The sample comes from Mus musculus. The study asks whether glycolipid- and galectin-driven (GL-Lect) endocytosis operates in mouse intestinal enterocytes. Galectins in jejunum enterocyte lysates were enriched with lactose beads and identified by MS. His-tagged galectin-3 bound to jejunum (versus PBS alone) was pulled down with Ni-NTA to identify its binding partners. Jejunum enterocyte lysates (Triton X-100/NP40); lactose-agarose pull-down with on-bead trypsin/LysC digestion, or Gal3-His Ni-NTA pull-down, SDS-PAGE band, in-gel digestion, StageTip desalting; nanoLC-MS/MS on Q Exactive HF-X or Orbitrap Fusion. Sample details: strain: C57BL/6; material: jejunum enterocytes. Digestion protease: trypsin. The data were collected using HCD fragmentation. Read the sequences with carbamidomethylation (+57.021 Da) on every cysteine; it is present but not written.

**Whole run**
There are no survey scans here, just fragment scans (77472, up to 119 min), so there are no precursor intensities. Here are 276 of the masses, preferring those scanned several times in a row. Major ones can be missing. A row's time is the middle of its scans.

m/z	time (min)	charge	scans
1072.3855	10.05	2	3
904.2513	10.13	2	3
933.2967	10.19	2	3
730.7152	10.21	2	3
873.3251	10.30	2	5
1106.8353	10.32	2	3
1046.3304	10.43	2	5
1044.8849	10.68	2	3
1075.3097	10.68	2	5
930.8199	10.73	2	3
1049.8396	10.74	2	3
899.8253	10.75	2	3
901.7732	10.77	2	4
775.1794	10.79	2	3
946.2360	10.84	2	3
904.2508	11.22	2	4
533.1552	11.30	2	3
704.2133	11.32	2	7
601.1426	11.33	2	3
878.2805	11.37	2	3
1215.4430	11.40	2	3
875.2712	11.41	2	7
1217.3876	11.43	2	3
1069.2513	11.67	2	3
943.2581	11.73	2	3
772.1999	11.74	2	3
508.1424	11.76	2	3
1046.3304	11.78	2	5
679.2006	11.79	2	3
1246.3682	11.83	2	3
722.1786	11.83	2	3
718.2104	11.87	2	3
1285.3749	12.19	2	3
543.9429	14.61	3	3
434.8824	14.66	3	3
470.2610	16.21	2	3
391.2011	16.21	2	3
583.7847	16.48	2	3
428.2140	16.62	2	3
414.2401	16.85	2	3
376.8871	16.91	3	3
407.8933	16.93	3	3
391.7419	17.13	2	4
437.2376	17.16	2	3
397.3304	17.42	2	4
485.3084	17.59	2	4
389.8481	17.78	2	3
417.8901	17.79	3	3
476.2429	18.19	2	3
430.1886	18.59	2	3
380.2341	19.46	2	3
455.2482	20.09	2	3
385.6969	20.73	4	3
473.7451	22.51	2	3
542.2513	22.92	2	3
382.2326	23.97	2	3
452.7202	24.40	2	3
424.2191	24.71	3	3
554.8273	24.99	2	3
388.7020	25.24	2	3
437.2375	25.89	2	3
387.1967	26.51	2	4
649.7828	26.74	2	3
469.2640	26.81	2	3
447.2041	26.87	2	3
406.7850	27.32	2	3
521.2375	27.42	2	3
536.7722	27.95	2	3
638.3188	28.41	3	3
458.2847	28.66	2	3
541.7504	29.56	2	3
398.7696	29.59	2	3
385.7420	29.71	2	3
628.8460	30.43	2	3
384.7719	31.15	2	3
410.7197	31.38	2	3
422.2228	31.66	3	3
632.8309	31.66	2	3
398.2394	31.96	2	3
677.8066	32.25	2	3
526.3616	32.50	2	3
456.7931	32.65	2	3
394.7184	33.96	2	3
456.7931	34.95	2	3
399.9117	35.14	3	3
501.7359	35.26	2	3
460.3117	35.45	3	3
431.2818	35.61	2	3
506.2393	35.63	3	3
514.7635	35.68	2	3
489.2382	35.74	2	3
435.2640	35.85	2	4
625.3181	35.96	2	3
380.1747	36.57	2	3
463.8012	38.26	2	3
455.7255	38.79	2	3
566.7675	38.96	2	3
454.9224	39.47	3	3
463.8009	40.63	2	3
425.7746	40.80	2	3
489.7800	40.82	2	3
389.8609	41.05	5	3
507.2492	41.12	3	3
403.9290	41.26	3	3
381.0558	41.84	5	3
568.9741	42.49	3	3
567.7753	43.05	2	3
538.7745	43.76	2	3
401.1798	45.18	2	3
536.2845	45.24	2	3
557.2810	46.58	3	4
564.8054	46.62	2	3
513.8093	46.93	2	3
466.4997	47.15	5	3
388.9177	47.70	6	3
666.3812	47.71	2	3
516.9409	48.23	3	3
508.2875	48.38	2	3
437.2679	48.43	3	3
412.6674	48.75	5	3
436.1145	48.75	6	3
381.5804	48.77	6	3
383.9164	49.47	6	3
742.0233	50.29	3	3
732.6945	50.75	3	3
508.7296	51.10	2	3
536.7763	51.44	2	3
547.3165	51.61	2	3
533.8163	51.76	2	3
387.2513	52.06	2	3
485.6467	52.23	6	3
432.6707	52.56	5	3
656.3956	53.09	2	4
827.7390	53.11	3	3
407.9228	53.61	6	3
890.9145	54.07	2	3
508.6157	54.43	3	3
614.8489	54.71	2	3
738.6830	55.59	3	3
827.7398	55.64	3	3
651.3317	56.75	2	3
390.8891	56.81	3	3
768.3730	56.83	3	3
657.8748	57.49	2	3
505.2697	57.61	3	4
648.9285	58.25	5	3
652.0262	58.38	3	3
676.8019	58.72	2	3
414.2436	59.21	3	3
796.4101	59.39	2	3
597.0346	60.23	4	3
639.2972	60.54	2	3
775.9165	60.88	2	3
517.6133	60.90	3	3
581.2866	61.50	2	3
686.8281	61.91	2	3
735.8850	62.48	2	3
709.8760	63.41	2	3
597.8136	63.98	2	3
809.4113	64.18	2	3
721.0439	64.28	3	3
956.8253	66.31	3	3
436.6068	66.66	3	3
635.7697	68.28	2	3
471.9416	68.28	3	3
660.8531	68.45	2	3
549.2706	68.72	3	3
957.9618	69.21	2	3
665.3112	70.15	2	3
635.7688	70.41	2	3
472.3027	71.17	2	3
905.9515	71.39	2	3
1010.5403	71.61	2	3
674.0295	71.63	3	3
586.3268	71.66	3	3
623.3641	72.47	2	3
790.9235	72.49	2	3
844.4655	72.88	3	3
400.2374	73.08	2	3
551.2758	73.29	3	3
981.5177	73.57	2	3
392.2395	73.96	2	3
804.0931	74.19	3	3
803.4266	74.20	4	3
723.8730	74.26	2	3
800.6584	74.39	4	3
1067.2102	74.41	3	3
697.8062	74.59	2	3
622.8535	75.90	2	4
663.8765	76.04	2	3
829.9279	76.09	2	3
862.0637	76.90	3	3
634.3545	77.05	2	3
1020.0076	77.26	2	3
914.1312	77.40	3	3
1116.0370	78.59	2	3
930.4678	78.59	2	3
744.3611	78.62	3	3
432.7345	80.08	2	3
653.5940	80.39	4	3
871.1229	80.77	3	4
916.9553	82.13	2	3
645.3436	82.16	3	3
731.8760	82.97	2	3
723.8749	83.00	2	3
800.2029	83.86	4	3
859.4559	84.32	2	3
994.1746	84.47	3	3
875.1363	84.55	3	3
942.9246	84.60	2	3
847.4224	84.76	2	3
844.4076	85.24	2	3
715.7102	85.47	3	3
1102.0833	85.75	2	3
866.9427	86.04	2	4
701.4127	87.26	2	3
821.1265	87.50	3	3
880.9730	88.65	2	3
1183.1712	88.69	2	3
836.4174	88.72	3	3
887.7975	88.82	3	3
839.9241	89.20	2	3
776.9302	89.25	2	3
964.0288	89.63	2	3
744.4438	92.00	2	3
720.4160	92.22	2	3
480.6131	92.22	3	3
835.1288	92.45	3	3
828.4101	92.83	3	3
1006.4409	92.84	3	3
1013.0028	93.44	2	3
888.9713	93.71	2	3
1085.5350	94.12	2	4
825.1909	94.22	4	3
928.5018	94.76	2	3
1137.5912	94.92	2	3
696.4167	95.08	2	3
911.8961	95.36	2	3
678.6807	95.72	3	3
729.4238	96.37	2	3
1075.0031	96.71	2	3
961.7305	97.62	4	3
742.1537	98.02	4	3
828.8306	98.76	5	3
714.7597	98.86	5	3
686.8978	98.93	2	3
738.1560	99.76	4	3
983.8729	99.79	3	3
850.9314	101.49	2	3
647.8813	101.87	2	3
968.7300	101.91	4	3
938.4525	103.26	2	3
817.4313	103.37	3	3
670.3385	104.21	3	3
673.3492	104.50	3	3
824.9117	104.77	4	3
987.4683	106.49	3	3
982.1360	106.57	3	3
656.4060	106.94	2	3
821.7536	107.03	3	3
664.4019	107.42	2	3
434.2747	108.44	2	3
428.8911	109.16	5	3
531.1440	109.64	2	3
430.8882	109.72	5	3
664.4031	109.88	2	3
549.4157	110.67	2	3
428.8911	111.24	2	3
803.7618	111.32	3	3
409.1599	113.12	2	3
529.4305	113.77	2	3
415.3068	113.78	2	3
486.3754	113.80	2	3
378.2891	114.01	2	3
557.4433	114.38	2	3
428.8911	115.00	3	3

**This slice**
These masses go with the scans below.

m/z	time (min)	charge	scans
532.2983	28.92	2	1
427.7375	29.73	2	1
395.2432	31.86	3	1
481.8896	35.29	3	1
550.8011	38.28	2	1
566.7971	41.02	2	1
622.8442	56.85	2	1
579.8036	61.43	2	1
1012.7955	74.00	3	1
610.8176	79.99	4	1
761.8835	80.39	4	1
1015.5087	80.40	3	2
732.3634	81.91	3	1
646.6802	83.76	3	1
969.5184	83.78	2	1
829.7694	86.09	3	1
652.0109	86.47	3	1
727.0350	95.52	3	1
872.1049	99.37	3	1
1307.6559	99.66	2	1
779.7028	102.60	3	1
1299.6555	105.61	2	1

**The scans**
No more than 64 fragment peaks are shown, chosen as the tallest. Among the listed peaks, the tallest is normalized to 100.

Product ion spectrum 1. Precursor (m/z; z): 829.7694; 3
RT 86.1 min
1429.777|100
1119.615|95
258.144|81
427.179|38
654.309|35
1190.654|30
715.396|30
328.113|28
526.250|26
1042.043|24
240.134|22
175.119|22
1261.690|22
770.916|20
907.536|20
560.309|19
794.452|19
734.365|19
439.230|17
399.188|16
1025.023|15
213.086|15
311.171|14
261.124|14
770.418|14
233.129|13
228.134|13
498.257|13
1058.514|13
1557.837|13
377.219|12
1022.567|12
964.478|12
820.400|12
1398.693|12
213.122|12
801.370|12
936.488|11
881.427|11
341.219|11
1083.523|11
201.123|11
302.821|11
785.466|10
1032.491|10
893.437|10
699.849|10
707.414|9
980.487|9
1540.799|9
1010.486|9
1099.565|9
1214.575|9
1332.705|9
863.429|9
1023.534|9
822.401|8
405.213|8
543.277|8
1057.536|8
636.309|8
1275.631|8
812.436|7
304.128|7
Best match: SGLFPDDVVQPAAAPDLSFSLGKR (prob. 99%)
Fragment assignments: y1 (175.119); internal LS (201.123); internal PD (213.086); internal VQ (228.134); b3-H2O (240.134); b3 (258.144); internal PAAA (311.171); internal PDD (328.113); a4 (377.219); b4 (405.213); internal PDDV (427.179); internal PDDVV (526.250); y10++ (560.309); internal PDDVVQ (654.309); y6 (707.414); y14++ (715.396); y15-H2O++ (770.418); y15-NH3++ (770.916); y7 (794.452); y8 (907.536); y9 (1022.567); y20++ (1042.043); b10 (1058.514); y10 (1119.615); y11 (1190.654); y12 (1261.690); y14 (1429.777); y15-NH3 (1540.799); y15 (1557.837)

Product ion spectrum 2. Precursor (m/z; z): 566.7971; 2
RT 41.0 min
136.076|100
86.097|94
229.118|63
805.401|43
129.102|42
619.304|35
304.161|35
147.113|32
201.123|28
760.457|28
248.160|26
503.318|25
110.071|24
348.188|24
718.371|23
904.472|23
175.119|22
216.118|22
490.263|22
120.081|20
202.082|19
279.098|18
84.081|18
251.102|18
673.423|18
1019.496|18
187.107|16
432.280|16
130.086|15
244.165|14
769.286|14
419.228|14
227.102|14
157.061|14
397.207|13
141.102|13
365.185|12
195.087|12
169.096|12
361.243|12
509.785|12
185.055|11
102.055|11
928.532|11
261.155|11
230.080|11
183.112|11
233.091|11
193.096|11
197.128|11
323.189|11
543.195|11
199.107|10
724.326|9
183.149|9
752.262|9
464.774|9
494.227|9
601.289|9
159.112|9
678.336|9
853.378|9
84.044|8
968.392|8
Best match: IDVSVEAASGGK (prob. 99%)
Fragment assignments: immonium E-H2O (84.044); immonium K-NH3 (84.081); immonium L/I (86.097); immonium E (102.055); y1-H2O (129.102); y1-NH3 (130.086); y1 (147.113); y2-NH3 (187.107); a2 (201.123); internal SGG (202.082); b2 (229.118); y3 (261.155); y4 (348.188); b4-H2O (397.207); y5 (419.228); y6 (490.263); y7-H2O (601.289); y7 (619.304); y8 (718.371); y9 (805.401); y10 (904.472); y11 (1019.496)

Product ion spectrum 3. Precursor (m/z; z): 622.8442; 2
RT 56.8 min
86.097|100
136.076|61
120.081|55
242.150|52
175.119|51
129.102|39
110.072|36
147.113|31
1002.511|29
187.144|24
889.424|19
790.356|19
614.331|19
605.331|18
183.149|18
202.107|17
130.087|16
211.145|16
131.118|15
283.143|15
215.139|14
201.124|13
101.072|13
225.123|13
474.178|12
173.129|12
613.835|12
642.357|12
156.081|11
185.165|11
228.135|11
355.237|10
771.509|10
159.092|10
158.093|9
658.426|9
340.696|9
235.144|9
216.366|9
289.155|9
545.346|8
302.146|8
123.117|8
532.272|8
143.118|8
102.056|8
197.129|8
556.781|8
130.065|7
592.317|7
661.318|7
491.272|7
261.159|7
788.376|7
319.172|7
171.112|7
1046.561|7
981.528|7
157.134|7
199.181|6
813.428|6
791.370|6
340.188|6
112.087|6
Best match: (+42.01)-RCDIIIISGR (prob. 80%) / something unlisted (prob. 20%)
Fragment assignments: immonium L/I (86.097); immonium R-NH3 (112.087); y1-NH3 (158.093); y1 (175.119); y3-NH3 (302.146); y3 (319.172); b3 (474.178); y5 (545.346); parent-H2O++ (613.835); parent-NH3++ (614.331); y6 (658.426); y7 (771.509); b6 (813.428); y9 (1046.561)

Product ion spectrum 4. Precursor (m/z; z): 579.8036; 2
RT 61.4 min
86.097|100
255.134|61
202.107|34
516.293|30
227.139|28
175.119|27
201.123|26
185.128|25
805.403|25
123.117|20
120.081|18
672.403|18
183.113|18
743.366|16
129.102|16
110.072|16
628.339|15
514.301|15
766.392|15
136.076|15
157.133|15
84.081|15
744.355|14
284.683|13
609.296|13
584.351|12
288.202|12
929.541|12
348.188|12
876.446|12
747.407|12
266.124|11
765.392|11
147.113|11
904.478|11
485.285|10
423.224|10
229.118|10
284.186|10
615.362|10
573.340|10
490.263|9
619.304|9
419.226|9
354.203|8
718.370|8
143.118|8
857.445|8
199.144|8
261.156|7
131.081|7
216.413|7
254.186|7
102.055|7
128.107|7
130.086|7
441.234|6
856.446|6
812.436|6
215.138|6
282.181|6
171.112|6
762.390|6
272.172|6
Against scan 2, this peptide measures about 26.01 Da heavier. The peaks in common include scan 2's y3, y4, y5, y6, y7, y8, y9 and y10. Moved by the same mass: that scan's b2 to 255.134.
Best match: (+26.02)-IDVSVEAASGGK (prob. 85%) / something unlisted (prob. 15%)
Fragment assignments: immonium K-NH3 (84.081); immonium L/I (86.097); immonium E (102.055); y1-H2O (129.102); y1-NH3 (130.086); y1 (147.113); a2 (227.139); b2 (255.134); y3 (261.156); y4 (348.188); b3 (354.203); y5 (419.226); b4-H2O (423.224); b4 (441.234); y6 (490.263); y7 (619.304); y8 (718.370); y9 (805.403); y10 (904.478)

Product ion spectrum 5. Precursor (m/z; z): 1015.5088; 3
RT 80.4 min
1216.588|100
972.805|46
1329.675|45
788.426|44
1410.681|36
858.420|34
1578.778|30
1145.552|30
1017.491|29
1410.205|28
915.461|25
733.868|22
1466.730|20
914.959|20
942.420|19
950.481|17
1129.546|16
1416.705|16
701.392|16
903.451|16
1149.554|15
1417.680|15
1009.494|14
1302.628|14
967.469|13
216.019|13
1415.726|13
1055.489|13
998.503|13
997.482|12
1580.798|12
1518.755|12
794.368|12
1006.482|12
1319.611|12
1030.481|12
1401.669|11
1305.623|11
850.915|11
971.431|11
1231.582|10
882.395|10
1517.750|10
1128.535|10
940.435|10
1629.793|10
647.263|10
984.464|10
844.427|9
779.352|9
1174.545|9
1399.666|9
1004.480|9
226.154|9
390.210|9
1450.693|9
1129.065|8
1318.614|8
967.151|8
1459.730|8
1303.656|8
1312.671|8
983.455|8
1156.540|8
Best match: KPPLFNMNAMSALYHIAQNDSPTLQSR (prob. 99%)
Fragment assignments: b2 (226.154); y3 (390.210); y6 (701.392); y13++ (733.868); y7 (788.426); b15++ (858.420); y8 (903.451); b16++ (914.959); b16++ 13C (915.461); b17++ (950.481); y26+++ (972.805); parent-H2O+++ (1009.494); y9 (1017.491); y10-NH3 (1128.535); y10 (1145.552); y21++ (1174.545); y11 (1216.588); b11 (1231.582); b12 (1302.628); y12 (1329.675); y25-NH3++ (1401.669); y13 (1466.730); b14 (1578.778); y14 (1629.793)

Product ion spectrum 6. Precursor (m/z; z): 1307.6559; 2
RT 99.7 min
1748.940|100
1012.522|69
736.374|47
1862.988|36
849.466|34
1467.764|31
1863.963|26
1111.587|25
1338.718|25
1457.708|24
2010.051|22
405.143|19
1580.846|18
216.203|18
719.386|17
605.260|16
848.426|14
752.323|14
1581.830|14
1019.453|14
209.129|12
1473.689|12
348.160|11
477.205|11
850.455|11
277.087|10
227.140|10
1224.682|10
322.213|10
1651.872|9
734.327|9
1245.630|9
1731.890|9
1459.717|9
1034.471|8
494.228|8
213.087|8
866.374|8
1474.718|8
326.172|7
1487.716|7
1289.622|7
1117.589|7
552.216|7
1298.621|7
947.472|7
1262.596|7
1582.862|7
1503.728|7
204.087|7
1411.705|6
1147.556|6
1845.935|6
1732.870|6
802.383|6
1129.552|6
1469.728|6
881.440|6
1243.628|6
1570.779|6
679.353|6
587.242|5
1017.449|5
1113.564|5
Best match: SIM(+15.99)EQFNPALENLVYLGNNYLR (prob. 99%)
Fragment assignments: internal M(+15.99)E (277.087); b3 (348.160); internal M(+15.99)EQ (405.143); b4 (477.205); internal M(+15.99)EQF (552.216); b5-H2O (587.242); b5 (605.260); y5 (679.353); b6-H2O (734.327); y6 (736.374); b6 (752.323); y7 (849.466); b7 (866.374); y8 (1012.522); b9-NH3 (1017.449); b9 (1034.471); y9 (1111.587); b10-H2O (1129.552); b10 (1147.556); y10 (1224.682); y11 (1338.718); y12 (1467.764); b13 (1503.728); y13 (1580.846); y14 (1651.872); y15-NH3 (1731.890); y15 (1748.940); y16-NH3 (1845.935); y16 (1862.988); y17 (2010.051)

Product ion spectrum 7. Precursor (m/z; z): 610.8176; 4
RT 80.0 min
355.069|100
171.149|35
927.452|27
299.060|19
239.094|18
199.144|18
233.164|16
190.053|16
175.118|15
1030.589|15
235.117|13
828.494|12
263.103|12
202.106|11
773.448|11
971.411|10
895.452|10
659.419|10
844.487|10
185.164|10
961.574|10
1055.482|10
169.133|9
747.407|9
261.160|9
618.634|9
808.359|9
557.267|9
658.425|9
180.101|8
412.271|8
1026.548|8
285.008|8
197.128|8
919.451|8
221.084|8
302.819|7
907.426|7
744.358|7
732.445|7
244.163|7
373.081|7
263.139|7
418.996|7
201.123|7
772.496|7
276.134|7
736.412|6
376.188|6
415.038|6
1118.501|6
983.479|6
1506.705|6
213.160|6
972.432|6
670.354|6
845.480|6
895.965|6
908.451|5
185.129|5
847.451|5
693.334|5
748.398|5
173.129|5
Best match: VVIFQPHILQFFYDNM(+15.99)KER (prob. 90%)
Fragment assignments: a2 (171.149); y1 (175.118); b2 (199.144); y14+++ (618.634); y5 (693.334); internal PHILQF (736.412); y6-CH4SO (744.358); y6 (808.359); y14-CH4SO++ (895.452); y7-CH4SO (907.426); y14++ (927.452); y8 (1118.501); y11 (1506.705)

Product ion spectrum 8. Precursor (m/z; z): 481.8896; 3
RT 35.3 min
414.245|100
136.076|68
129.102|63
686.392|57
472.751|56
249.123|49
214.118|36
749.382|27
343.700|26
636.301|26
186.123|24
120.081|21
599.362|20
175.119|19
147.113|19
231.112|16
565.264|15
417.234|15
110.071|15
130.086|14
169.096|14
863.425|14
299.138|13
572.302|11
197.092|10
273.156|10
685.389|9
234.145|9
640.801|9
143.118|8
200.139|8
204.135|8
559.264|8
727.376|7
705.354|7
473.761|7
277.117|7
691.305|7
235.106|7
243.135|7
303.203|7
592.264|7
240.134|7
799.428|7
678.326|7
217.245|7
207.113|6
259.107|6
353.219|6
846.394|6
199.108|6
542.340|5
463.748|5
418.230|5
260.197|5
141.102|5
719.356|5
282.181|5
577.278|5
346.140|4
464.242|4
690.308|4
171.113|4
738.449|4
Best match: YYDFQHQEVSK (prob. 99%)
Fragment assignments: immonium H (110.071); immonium F (120.081); y1-H2O (129.102); y1-NH3 (130.086); immonium Y (136.076); y1 (147.113); y2 (234.145); a2 (299.138); y9++ (559.264); y5-H2O (572.302); y10++ (640.801); y6 (727.376)
Likely also present: VNLAM(+15.99)DVGK, 2+, precursor 481.75. Ions: y2 (204.135); b2 (214.118); y3 (303.203); y4 (418.230); y5 (565.264); y6 (636.301); y7 (749.382); y8 (863.425)

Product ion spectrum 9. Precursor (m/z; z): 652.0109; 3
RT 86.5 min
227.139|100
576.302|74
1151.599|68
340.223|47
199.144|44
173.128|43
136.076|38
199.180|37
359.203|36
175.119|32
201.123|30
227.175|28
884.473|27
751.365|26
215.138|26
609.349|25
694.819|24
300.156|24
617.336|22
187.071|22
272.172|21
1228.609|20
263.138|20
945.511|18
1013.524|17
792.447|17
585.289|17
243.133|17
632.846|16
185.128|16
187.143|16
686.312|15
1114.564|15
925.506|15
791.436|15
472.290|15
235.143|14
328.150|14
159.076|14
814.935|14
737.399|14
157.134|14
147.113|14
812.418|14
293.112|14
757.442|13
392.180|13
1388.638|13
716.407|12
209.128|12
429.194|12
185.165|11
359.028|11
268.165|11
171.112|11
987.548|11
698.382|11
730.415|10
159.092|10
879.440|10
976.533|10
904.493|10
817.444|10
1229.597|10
Best match: (+42.01)-LALIICNTEFQHLSPR (prob. 80%) / something unlisted (prob. 20%)
Fragment assignments: y1 (175.119); a2 (199.144); b2-H2O (209.128); b2 (227.139); y2 (272.172); b3 (340.223); y3 (359.203); y4 (472.290); y5 (609.349); y11-NH3++ (686.312); y11++ (694.819); y6 (737.399); y12++ (751.365); y7 (884.473); y8 (1013.524); y9 (1114.564); y10 (1228.609); y11 (1388.638)

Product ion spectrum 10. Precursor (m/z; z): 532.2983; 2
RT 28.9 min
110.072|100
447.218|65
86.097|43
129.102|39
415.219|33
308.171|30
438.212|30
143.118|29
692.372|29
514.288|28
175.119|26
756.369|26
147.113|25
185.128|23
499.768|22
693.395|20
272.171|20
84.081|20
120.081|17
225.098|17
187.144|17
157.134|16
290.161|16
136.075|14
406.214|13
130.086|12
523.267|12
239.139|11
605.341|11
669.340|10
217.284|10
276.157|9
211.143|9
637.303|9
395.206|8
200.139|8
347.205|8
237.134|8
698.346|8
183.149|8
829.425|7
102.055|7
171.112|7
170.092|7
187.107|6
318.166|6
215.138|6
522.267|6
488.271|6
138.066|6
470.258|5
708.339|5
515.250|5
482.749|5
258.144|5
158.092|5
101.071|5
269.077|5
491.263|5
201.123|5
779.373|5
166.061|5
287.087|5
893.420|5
Best match: LAADPLQHAK (prob. 65%) / something unlisted (prob. 35%)
Fragment assignments: immonium K-NH3 (84.081); immonium L/I (86.097); immonium Q (101.071); immonium H (110.072); y1-H2O (129.102); y1-NH3 (130.086); y1 (147.113); a2 (157.134); b2 (185.128); y2-H2O (200.139); y2-NH3 (201.123); y5-NH3++ (290.161); y6++ (347.205); b8-NH3++ (415.219); b7-NH3 (692.372); y6 (693.395); b8-NH3 (829.425)
Likely also present: AVHSFLM(+15.99)SR, 2+, precursor 532.27. Ions: b2 (171.112); y1 (175.119); b3 (308.171); b4 (395.206); y4 (522.267); y5 (669.340); y6 (756.369)

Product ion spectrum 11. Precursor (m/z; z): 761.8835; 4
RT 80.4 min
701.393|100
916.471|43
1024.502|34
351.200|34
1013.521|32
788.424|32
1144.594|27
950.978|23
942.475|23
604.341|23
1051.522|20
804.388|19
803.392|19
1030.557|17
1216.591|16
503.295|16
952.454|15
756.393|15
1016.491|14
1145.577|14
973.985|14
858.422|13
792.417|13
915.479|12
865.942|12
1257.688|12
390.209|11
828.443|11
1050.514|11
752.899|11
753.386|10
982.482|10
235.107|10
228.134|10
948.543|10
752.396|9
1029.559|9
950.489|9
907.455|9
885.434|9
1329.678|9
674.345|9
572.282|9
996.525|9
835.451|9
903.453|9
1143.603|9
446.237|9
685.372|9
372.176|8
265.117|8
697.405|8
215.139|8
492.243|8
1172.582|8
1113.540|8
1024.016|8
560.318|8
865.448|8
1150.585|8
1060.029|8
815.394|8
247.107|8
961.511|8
The same neutral mass as scan 5, in a different charge state and at about the same time. Recurring here: scan 5's b15++, b17++, y3, y6, y7, y8, y11 and y12.
Best match: KPPLFNMNAMSALYHIAQNDSPTLQSR (prob. 99%)
Fragment assignments: internal TL (215.139); y6++ (351.200); y3 (390.209); y4 (503.295); y5 (604.341); b6 (697.405); y6 (701.393); y7 (788.424); y14++ (815.394); b7 (828.443); b15++ (858.422); y8-H2O (885.434); y8 (903.453); y16++ (907.455); b8 (942.475); b17++ (950.489); y17++ (950.978); b9 (1013.521); y18++ (1016.491); y11 (1216.591); y12 (1329.678)
Likely also present: YTLNILEDIGGGQK, 2+, precursor 760.90. Ions: b2 (265.117); y5 (446.237); b4 (492.243); y7 (674.345); y8 (803.392); y9 (916.471); y10 (1029.559); y11 (1143.603)

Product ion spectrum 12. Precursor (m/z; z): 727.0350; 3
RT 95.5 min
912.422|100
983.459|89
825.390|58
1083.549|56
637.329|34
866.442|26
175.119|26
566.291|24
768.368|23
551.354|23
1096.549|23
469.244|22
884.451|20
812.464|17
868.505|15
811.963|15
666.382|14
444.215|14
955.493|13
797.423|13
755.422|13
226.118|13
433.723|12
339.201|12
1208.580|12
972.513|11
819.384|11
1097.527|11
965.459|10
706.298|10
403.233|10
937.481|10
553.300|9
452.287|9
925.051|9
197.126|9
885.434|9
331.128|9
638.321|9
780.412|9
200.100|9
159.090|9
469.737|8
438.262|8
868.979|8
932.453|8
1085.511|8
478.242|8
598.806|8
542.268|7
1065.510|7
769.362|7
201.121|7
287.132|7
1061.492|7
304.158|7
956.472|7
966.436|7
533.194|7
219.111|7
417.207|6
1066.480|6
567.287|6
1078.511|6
Best match: LPQLVDMSAQIASGMAYVER (prob. 98%)
Fragment assignments: y1 (175.119); internal PQ (226.118); y2-NH3 (287.132); y2 (304.158); b3 (339.201); y3 (403.233); b4 (452.287); b5 (551.354); internal PQLVD (553.300); y4 (566.291); y5 (637.329); b6 (666.382); y6 (768.368); b7 (797.423); y7 (825.390); b8-H2O (866.442); b8 (884.451); y8 (912.422); b9-H2O (937.481); b9 (955.493); y9-H2O (965.459); y9-NH3 (966.436); y9 (983.459); b10 (1083.549); y10 (1096.549)

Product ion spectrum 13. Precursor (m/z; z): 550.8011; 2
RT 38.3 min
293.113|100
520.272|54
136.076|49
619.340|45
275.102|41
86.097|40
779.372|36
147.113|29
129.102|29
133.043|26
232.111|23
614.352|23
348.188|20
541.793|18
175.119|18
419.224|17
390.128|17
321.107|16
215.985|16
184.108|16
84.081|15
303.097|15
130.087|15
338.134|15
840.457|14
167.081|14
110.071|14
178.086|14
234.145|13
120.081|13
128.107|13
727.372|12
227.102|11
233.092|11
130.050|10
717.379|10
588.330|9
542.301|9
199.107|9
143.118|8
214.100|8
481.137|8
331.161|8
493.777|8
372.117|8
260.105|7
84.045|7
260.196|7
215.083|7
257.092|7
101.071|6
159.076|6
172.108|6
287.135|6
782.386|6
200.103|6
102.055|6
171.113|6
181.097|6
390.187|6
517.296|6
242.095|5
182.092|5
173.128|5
Best match: QAALEAGLAEK (prob. 90%)
Fragment assignments: immonium E-H2O (84.045); immonium K-NH3 (84.081); immonium L/I (86.097); a1 (101.071); immonium E (102.055); y1-H2O (129.102); y1-NH3 (130.087); y1 (147.113); a2 (172.108); b2-H2O (182.092); b2 (200.103); y5 (517.296); parent-H2O++ (541.793); y6 (588.330); y7 (717.379)

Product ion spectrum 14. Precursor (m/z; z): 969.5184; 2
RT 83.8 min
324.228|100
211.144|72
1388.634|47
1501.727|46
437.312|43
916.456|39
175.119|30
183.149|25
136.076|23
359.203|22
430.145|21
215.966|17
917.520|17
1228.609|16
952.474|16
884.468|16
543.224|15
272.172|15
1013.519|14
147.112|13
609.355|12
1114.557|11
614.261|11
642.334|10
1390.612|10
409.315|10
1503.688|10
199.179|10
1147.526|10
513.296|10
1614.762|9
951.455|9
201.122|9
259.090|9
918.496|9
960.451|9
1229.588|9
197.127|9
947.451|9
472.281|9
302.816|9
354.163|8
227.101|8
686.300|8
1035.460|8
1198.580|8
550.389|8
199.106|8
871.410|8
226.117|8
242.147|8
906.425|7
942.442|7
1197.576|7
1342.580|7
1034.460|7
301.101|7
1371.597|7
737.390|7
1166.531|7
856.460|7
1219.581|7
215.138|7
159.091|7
Best match: (+26.02)-LALIICNTEFQHLSPR (prob. 90%)
Fragment assignments: y1 (175.119); a2 (183.149); internal LS (201.122); b2 (211.144); y2 (272.172); b3 (324.228); y3 (359.203); a4 (409.315); b4 (437.312); y4 (472.281); b5 (550.389); y5 (609.355); y11-NH3++ (686.300); y7 (884.468); y8 (1013.519); y9 (1114.557); y10 (1228.609); y11-NH3 (1371.597); y11 (1388.634); y12 (1501.727)

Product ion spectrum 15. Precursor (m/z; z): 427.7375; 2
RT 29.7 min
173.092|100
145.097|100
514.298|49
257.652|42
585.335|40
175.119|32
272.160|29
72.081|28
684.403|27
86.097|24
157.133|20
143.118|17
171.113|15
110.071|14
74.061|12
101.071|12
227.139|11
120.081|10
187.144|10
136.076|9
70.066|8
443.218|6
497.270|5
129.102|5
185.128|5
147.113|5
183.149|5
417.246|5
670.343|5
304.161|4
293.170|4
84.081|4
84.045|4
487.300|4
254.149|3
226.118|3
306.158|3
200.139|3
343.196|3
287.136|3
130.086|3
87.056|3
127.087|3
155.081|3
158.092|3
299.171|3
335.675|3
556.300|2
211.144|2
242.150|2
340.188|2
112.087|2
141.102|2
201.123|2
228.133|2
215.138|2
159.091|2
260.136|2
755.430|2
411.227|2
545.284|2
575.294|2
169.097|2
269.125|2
Best match: ALNLHMR (prob. 98%)
Fragment assignments: immonium L/I (86.097); immonium N (87.056); immonium H (110.071); immonium R-NH3 (112.087); a2 (157.133); y1-NH3 (158.092); y1 (175.119); b2 (185.128); b3 (299.171); y2 (306.158); y5++ (335.675); y3 (443.218); y4 (556.300); y5 (670.343)

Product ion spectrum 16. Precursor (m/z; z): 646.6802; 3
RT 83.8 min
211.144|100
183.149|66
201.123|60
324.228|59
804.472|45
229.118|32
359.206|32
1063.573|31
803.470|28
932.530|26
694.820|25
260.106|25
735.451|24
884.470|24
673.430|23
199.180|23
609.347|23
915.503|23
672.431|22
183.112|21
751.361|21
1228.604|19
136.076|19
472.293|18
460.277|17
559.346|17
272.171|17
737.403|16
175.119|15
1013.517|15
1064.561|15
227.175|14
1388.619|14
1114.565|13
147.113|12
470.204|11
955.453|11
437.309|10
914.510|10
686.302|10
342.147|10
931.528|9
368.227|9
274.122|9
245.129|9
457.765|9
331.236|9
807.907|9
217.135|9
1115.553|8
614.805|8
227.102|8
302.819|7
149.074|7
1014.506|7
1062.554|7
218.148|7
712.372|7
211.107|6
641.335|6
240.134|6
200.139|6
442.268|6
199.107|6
The same neutral mass as scan 14, at another charge and at about the same time. Shared peaks include scan 14's y3, y4, y5, y7, y8, y9, y10 and y11.
Best match: (+26.02)-LALIICNTEFQHLSPR (prob. 85%) / something unlisted (prob. 15%)
Fragment assignments: y1 (175.119); internal LS-H2O (183.112); a2 (183.149); internal LI-CO (199.180); internal LS (201.123); b2 (211.144); internal LI (227.175); y2 (272.171); internal IC (274.122); b3 (324.228); y3 (359.206); b4 (437.309); y4 (472.293); y5 (609.347); y10++ (614.805); y11-NH3++ (686.302); y11++ (694.820); y6 (737.403); y12++ (751.361); y13++ (807.907); y7 (884.470); y8 (1013.517); y9 (1114.565); y10 (1228.604); y11 (1388.619)

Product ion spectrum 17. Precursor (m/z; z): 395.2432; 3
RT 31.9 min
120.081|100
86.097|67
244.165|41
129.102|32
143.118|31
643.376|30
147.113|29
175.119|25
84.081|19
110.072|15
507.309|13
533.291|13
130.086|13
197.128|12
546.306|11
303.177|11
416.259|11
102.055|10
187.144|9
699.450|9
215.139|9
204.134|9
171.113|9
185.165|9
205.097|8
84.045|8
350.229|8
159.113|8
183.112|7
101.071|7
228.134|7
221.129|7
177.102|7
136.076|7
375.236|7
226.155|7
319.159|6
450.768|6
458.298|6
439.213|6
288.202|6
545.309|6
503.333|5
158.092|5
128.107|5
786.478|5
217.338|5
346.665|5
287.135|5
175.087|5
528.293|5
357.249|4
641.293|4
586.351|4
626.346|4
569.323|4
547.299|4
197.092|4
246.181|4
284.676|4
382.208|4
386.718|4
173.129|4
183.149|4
Best match: AVLNSPVKTVR (prob. 99%)
Fragment assignments: immonium K-NH3 (84.081); immonium L/I (86.097); a2 (143.118); y1-NH3 (158.092); b2 (171.113); y1 (175.119); y6++ (350.229); y3 (375.236); y8++ (450.768); y4 (503.333); y9++ (507.309); y6 (699.450); y7 (786.478)

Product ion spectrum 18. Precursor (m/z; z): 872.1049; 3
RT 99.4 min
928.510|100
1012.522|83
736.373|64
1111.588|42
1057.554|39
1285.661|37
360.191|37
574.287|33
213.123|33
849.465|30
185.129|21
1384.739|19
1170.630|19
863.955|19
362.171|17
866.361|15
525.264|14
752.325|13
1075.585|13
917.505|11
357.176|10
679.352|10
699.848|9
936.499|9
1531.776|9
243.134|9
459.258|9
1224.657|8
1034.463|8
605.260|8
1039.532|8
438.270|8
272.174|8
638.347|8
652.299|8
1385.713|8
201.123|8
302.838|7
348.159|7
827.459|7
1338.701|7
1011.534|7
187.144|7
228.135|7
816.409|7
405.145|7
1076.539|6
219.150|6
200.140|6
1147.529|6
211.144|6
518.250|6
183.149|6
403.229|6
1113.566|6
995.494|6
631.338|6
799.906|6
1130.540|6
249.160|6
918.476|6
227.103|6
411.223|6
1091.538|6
The same neutral mass as scan 6, in a different charge state and at about the same time. The peaks in common include that scan's b9, y5, y6, y7, y8, y9, y10 and y11.
Best match: SIM(+15.99)EQFNPALENLVYLGNNYLR (prob. 99%)
Fragment assignments: b2 (201.123); b3 (348.159); internal LEN (357.176); internal M(+15.99)EQ (405.145); internal PALE (411.223); internal PALEN (525.264); b5 (605.260); internal PALENL (638.347); y5 (679.352); y6 (736.373); b6 (752.325); y7 (849.465); b7 (866.361); y8-NH3 (995.494); y8 (1012.522); b9 (1034.463); y9 (1111.588); b10 (1147.529); y10 (1224.657); y11 (1338.701)

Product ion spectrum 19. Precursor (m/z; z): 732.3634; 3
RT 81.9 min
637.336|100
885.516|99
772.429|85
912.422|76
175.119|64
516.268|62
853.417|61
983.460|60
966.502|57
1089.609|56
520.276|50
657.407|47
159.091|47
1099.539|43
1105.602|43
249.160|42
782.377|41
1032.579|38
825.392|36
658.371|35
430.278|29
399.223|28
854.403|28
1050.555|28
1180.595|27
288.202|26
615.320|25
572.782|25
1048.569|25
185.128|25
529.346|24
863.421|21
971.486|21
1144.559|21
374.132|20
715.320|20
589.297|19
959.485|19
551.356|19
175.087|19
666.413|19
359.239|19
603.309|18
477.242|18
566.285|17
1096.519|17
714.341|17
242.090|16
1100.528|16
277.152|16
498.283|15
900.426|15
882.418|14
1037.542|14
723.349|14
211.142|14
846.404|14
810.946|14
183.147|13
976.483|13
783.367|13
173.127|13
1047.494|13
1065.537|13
Against scan 12, this peptide measures about 15.99 Da heavier. Shared peaks include scan 12's b5, y1, y5, y7, y8 and y9. Shifted by that mass: scan 12's b9 to 971.486, b10 to 1099.539.
Best match: LPQLVDM(+15.99)SAQIASGMAYVER (prob. 99%)
Fragment assignments: y1 (175.119); a2 (183.147); b2 (211.142); b5 (551.356); y5 (637.336); y7 (825.392); y8 (912.422); b9 (971.486); y9 (983.460); b10 (1099.539)
Likely also present: GNWGYLDQVAALR, 2+, precursor 731.88. Ions: y2 (288.202); y3 (359.239); y4 (430.278); y5 (529.346); y6 (657.407); y7 (772.429); y8 (885.516); y10 (1105.602)

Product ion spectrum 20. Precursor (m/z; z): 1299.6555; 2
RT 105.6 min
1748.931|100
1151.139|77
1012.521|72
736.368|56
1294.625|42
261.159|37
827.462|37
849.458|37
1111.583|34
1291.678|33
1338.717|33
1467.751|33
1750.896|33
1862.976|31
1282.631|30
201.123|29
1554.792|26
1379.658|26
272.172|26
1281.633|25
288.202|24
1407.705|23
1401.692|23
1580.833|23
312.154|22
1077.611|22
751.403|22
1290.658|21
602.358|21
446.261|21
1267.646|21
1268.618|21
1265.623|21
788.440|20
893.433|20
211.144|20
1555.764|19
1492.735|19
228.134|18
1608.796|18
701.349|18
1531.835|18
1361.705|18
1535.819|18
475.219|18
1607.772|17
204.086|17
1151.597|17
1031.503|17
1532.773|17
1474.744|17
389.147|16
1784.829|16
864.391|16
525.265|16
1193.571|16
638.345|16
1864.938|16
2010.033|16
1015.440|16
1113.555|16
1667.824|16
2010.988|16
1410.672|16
Against scan 18, the neutral mass is about 16.00 Da lighter. Shared peaks include that scan's b2, y6, y7, y8, y9 and y11.
Best match: SIMEQFNPALENLVYLGNNYLR (prob. 99%)
Fragment assignments: b2 (201.123); y2 (288.202); internal MEQ (389.147); internal PALEN (525.265); internal PALENL (638.345); y6 (736.368); y7 (849.458); y8 (1012.521); y9 (1111.583); parent-H2O++ (1290.658); y11 (1338.717); y12 (1467.751); y13 (1580.833); y15 (1748.931); y16 (1862.976); y17 (2010.033)

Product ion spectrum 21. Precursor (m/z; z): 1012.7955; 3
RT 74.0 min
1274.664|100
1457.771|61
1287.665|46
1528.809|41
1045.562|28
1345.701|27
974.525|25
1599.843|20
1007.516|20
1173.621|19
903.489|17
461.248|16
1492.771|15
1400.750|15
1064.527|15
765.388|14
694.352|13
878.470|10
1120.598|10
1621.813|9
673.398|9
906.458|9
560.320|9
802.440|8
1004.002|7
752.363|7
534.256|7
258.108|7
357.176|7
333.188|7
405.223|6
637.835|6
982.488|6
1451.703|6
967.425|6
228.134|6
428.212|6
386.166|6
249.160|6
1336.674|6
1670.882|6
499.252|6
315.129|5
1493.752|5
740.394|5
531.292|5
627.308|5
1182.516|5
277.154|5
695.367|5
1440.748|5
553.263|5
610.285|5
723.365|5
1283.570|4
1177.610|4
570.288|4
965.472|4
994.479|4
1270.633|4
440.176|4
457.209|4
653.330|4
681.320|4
Best match: NAYARDEFTNTCAADSEIELAYADVAR (prob. 90%)
Fragment assignments: y5 (531.292); y6 (694.352); y7 (765.388); y8 (878.470); b8 (967.425); y9 (1007.516); y10 (1120.598); b10 (1182.516); b11 (1283.570); y12 (1336.674); y13 (1451.703)
Likely also present: YLQEFAPLGTGGGLYHFR, 2+, precursor 1013.52. Ions: b2 (277.154); b4 (534.256); b5 (681.320); b6 (752.363); y8 (906.458); y10 (1064.527); y11 (1177.610); y12 (1274.664); y13 (1345.701); y14 (1492.771); y15 (1621.813)

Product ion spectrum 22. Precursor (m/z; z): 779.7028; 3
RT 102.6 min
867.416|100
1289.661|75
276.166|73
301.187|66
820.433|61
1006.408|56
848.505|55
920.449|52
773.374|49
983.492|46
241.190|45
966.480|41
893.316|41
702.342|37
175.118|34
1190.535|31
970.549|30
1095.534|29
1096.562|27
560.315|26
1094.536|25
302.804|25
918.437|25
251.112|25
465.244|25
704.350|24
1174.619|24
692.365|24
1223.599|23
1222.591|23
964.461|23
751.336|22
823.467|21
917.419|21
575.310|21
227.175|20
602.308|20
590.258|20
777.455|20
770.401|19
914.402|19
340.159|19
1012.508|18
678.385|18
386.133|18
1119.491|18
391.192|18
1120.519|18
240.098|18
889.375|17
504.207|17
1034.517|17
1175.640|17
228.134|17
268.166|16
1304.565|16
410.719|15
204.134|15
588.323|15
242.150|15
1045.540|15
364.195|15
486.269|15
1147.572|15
Best match: (+42.01)-YHDFGCALLANLFASEGQPGK (prob. 45%) / something unlisted (prob. 55%)
Fragment assignments: y2 (204.134); y3 (301.187); internal GQPG (340.159); y5 (486.269); y7 (702.342); y8 (773.374); b7 (893.316); b16-H2O++ (917.419); y9 (920.449); b8 (1006.408); b9 (1119.491); y11 (1147.572); b10 (1190.535); b11 (1304.565)

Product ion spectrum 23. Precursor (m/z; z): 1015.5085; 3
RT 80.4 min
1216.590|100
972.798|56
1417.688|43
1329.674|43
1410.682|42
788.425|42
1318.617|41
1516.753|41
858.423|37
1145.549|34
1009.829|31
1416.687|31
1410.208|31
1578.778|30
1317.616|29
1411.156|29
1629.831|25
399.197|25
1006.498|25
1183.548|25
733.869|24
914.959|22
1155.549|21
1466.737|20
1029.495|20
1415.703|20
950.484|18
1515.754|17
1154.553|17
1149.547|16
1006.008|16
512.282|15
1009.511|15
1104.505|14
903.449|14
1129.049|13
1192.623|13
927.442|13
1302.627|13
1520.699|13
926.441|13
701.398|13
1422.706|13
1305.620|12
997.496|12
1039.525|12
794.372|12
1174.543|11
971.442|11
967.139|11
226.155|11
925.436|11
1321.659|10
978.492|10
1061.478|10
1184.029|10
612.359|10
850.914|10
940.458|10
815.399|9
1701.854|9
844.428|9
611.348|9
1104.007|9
The same precursor as scan 5 and at about the same time. The peaks in common include scan 5's y7, y8, y10, y11, y12, y13, y13++ and y21++.
Best match: KPPLFNMNAMSALYHIAQNDSPTLQSR (prob. 90%)
Fragment assignments: b2 (226.155); y6 (701.398); y13++ (733.869); y7 (788.425); y14++ (815.399); b15++ (858.423); y8 (903.449); b16++ (914.959); y25+++ (940.458); b17++ (950.484); b18-NH3++ (1006.008); parent-H2O+++ (1009.511); parent-NH3+++ (1009.829); b20++ (1129.049); y10 (1145.549); y21++ (1174.543); y11 (1216.590); b12 (1302.627); y12 (1329.674); b13 (1415.703); y13 (1466.737); b14 (1578.778)
Likely also present: FTLSCTETLM(+15.99)SELGNIAK, 2+, precursor 1015.99. Ions: y9 (978.492); y11 (1192.623); y12 (1321.659); y13 (1422.706)

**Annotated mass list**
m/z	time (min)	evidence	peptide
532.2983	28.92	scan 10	LAADPLQHAK (uncertain)
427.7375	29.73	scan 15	ALNLHMR
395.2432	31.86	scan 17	AVLNSPVKTVR
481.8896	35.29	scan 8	YYDFQHQEVSK
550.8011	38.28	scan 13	QAALEAGLAEK
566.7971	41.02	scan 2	IDVSVEAASGGK
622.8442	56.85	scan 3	(+42.01)-RCDIIIISGR (uncertain)
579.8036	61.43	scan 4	(+26.02)-IDVSVEAASGGK
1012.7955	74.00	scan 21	NAYARDEFTNTCAADSEIELAYADVAR
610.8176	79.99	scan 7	VVIFQPHILQFFYDNM(+15.99)KER
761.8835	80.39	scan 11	KPPLFNMNAMSALYHIAQNDSPTLQSR
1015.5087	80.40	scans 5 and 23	KPPLFNMNAMSALYHIAQNDSPTLQSR
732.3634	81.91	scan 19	LPQLVDM(+15.99)SAQIASGMAYVER
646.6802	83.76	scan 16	(+26.02)-LALIICNTEFQHLSPR
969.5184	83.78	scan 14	(+26.02)-LALIICNTEFQHLSPR
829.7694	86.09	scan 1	SGLFPDDVVQPAAAPDLSFSLGKR
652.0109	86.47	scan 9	(+42.01)-LALIICNTEFQHLSPR (uncertain)
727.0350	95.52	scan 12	LPQLVDMSAQIASGMAYVER
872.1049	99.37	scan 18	SIM(+15.99)EQFNPALENLVYLGNNYLR
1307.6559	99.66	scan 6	SIM(+15.99)EQFNPALENLVYLGNNYLR
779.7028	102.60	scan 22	(+42.01)-YHDFGCALLANLFASEGQPGK (only a guess)
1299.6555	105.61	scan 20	SIMEQFNPALENLVYLGNNYLR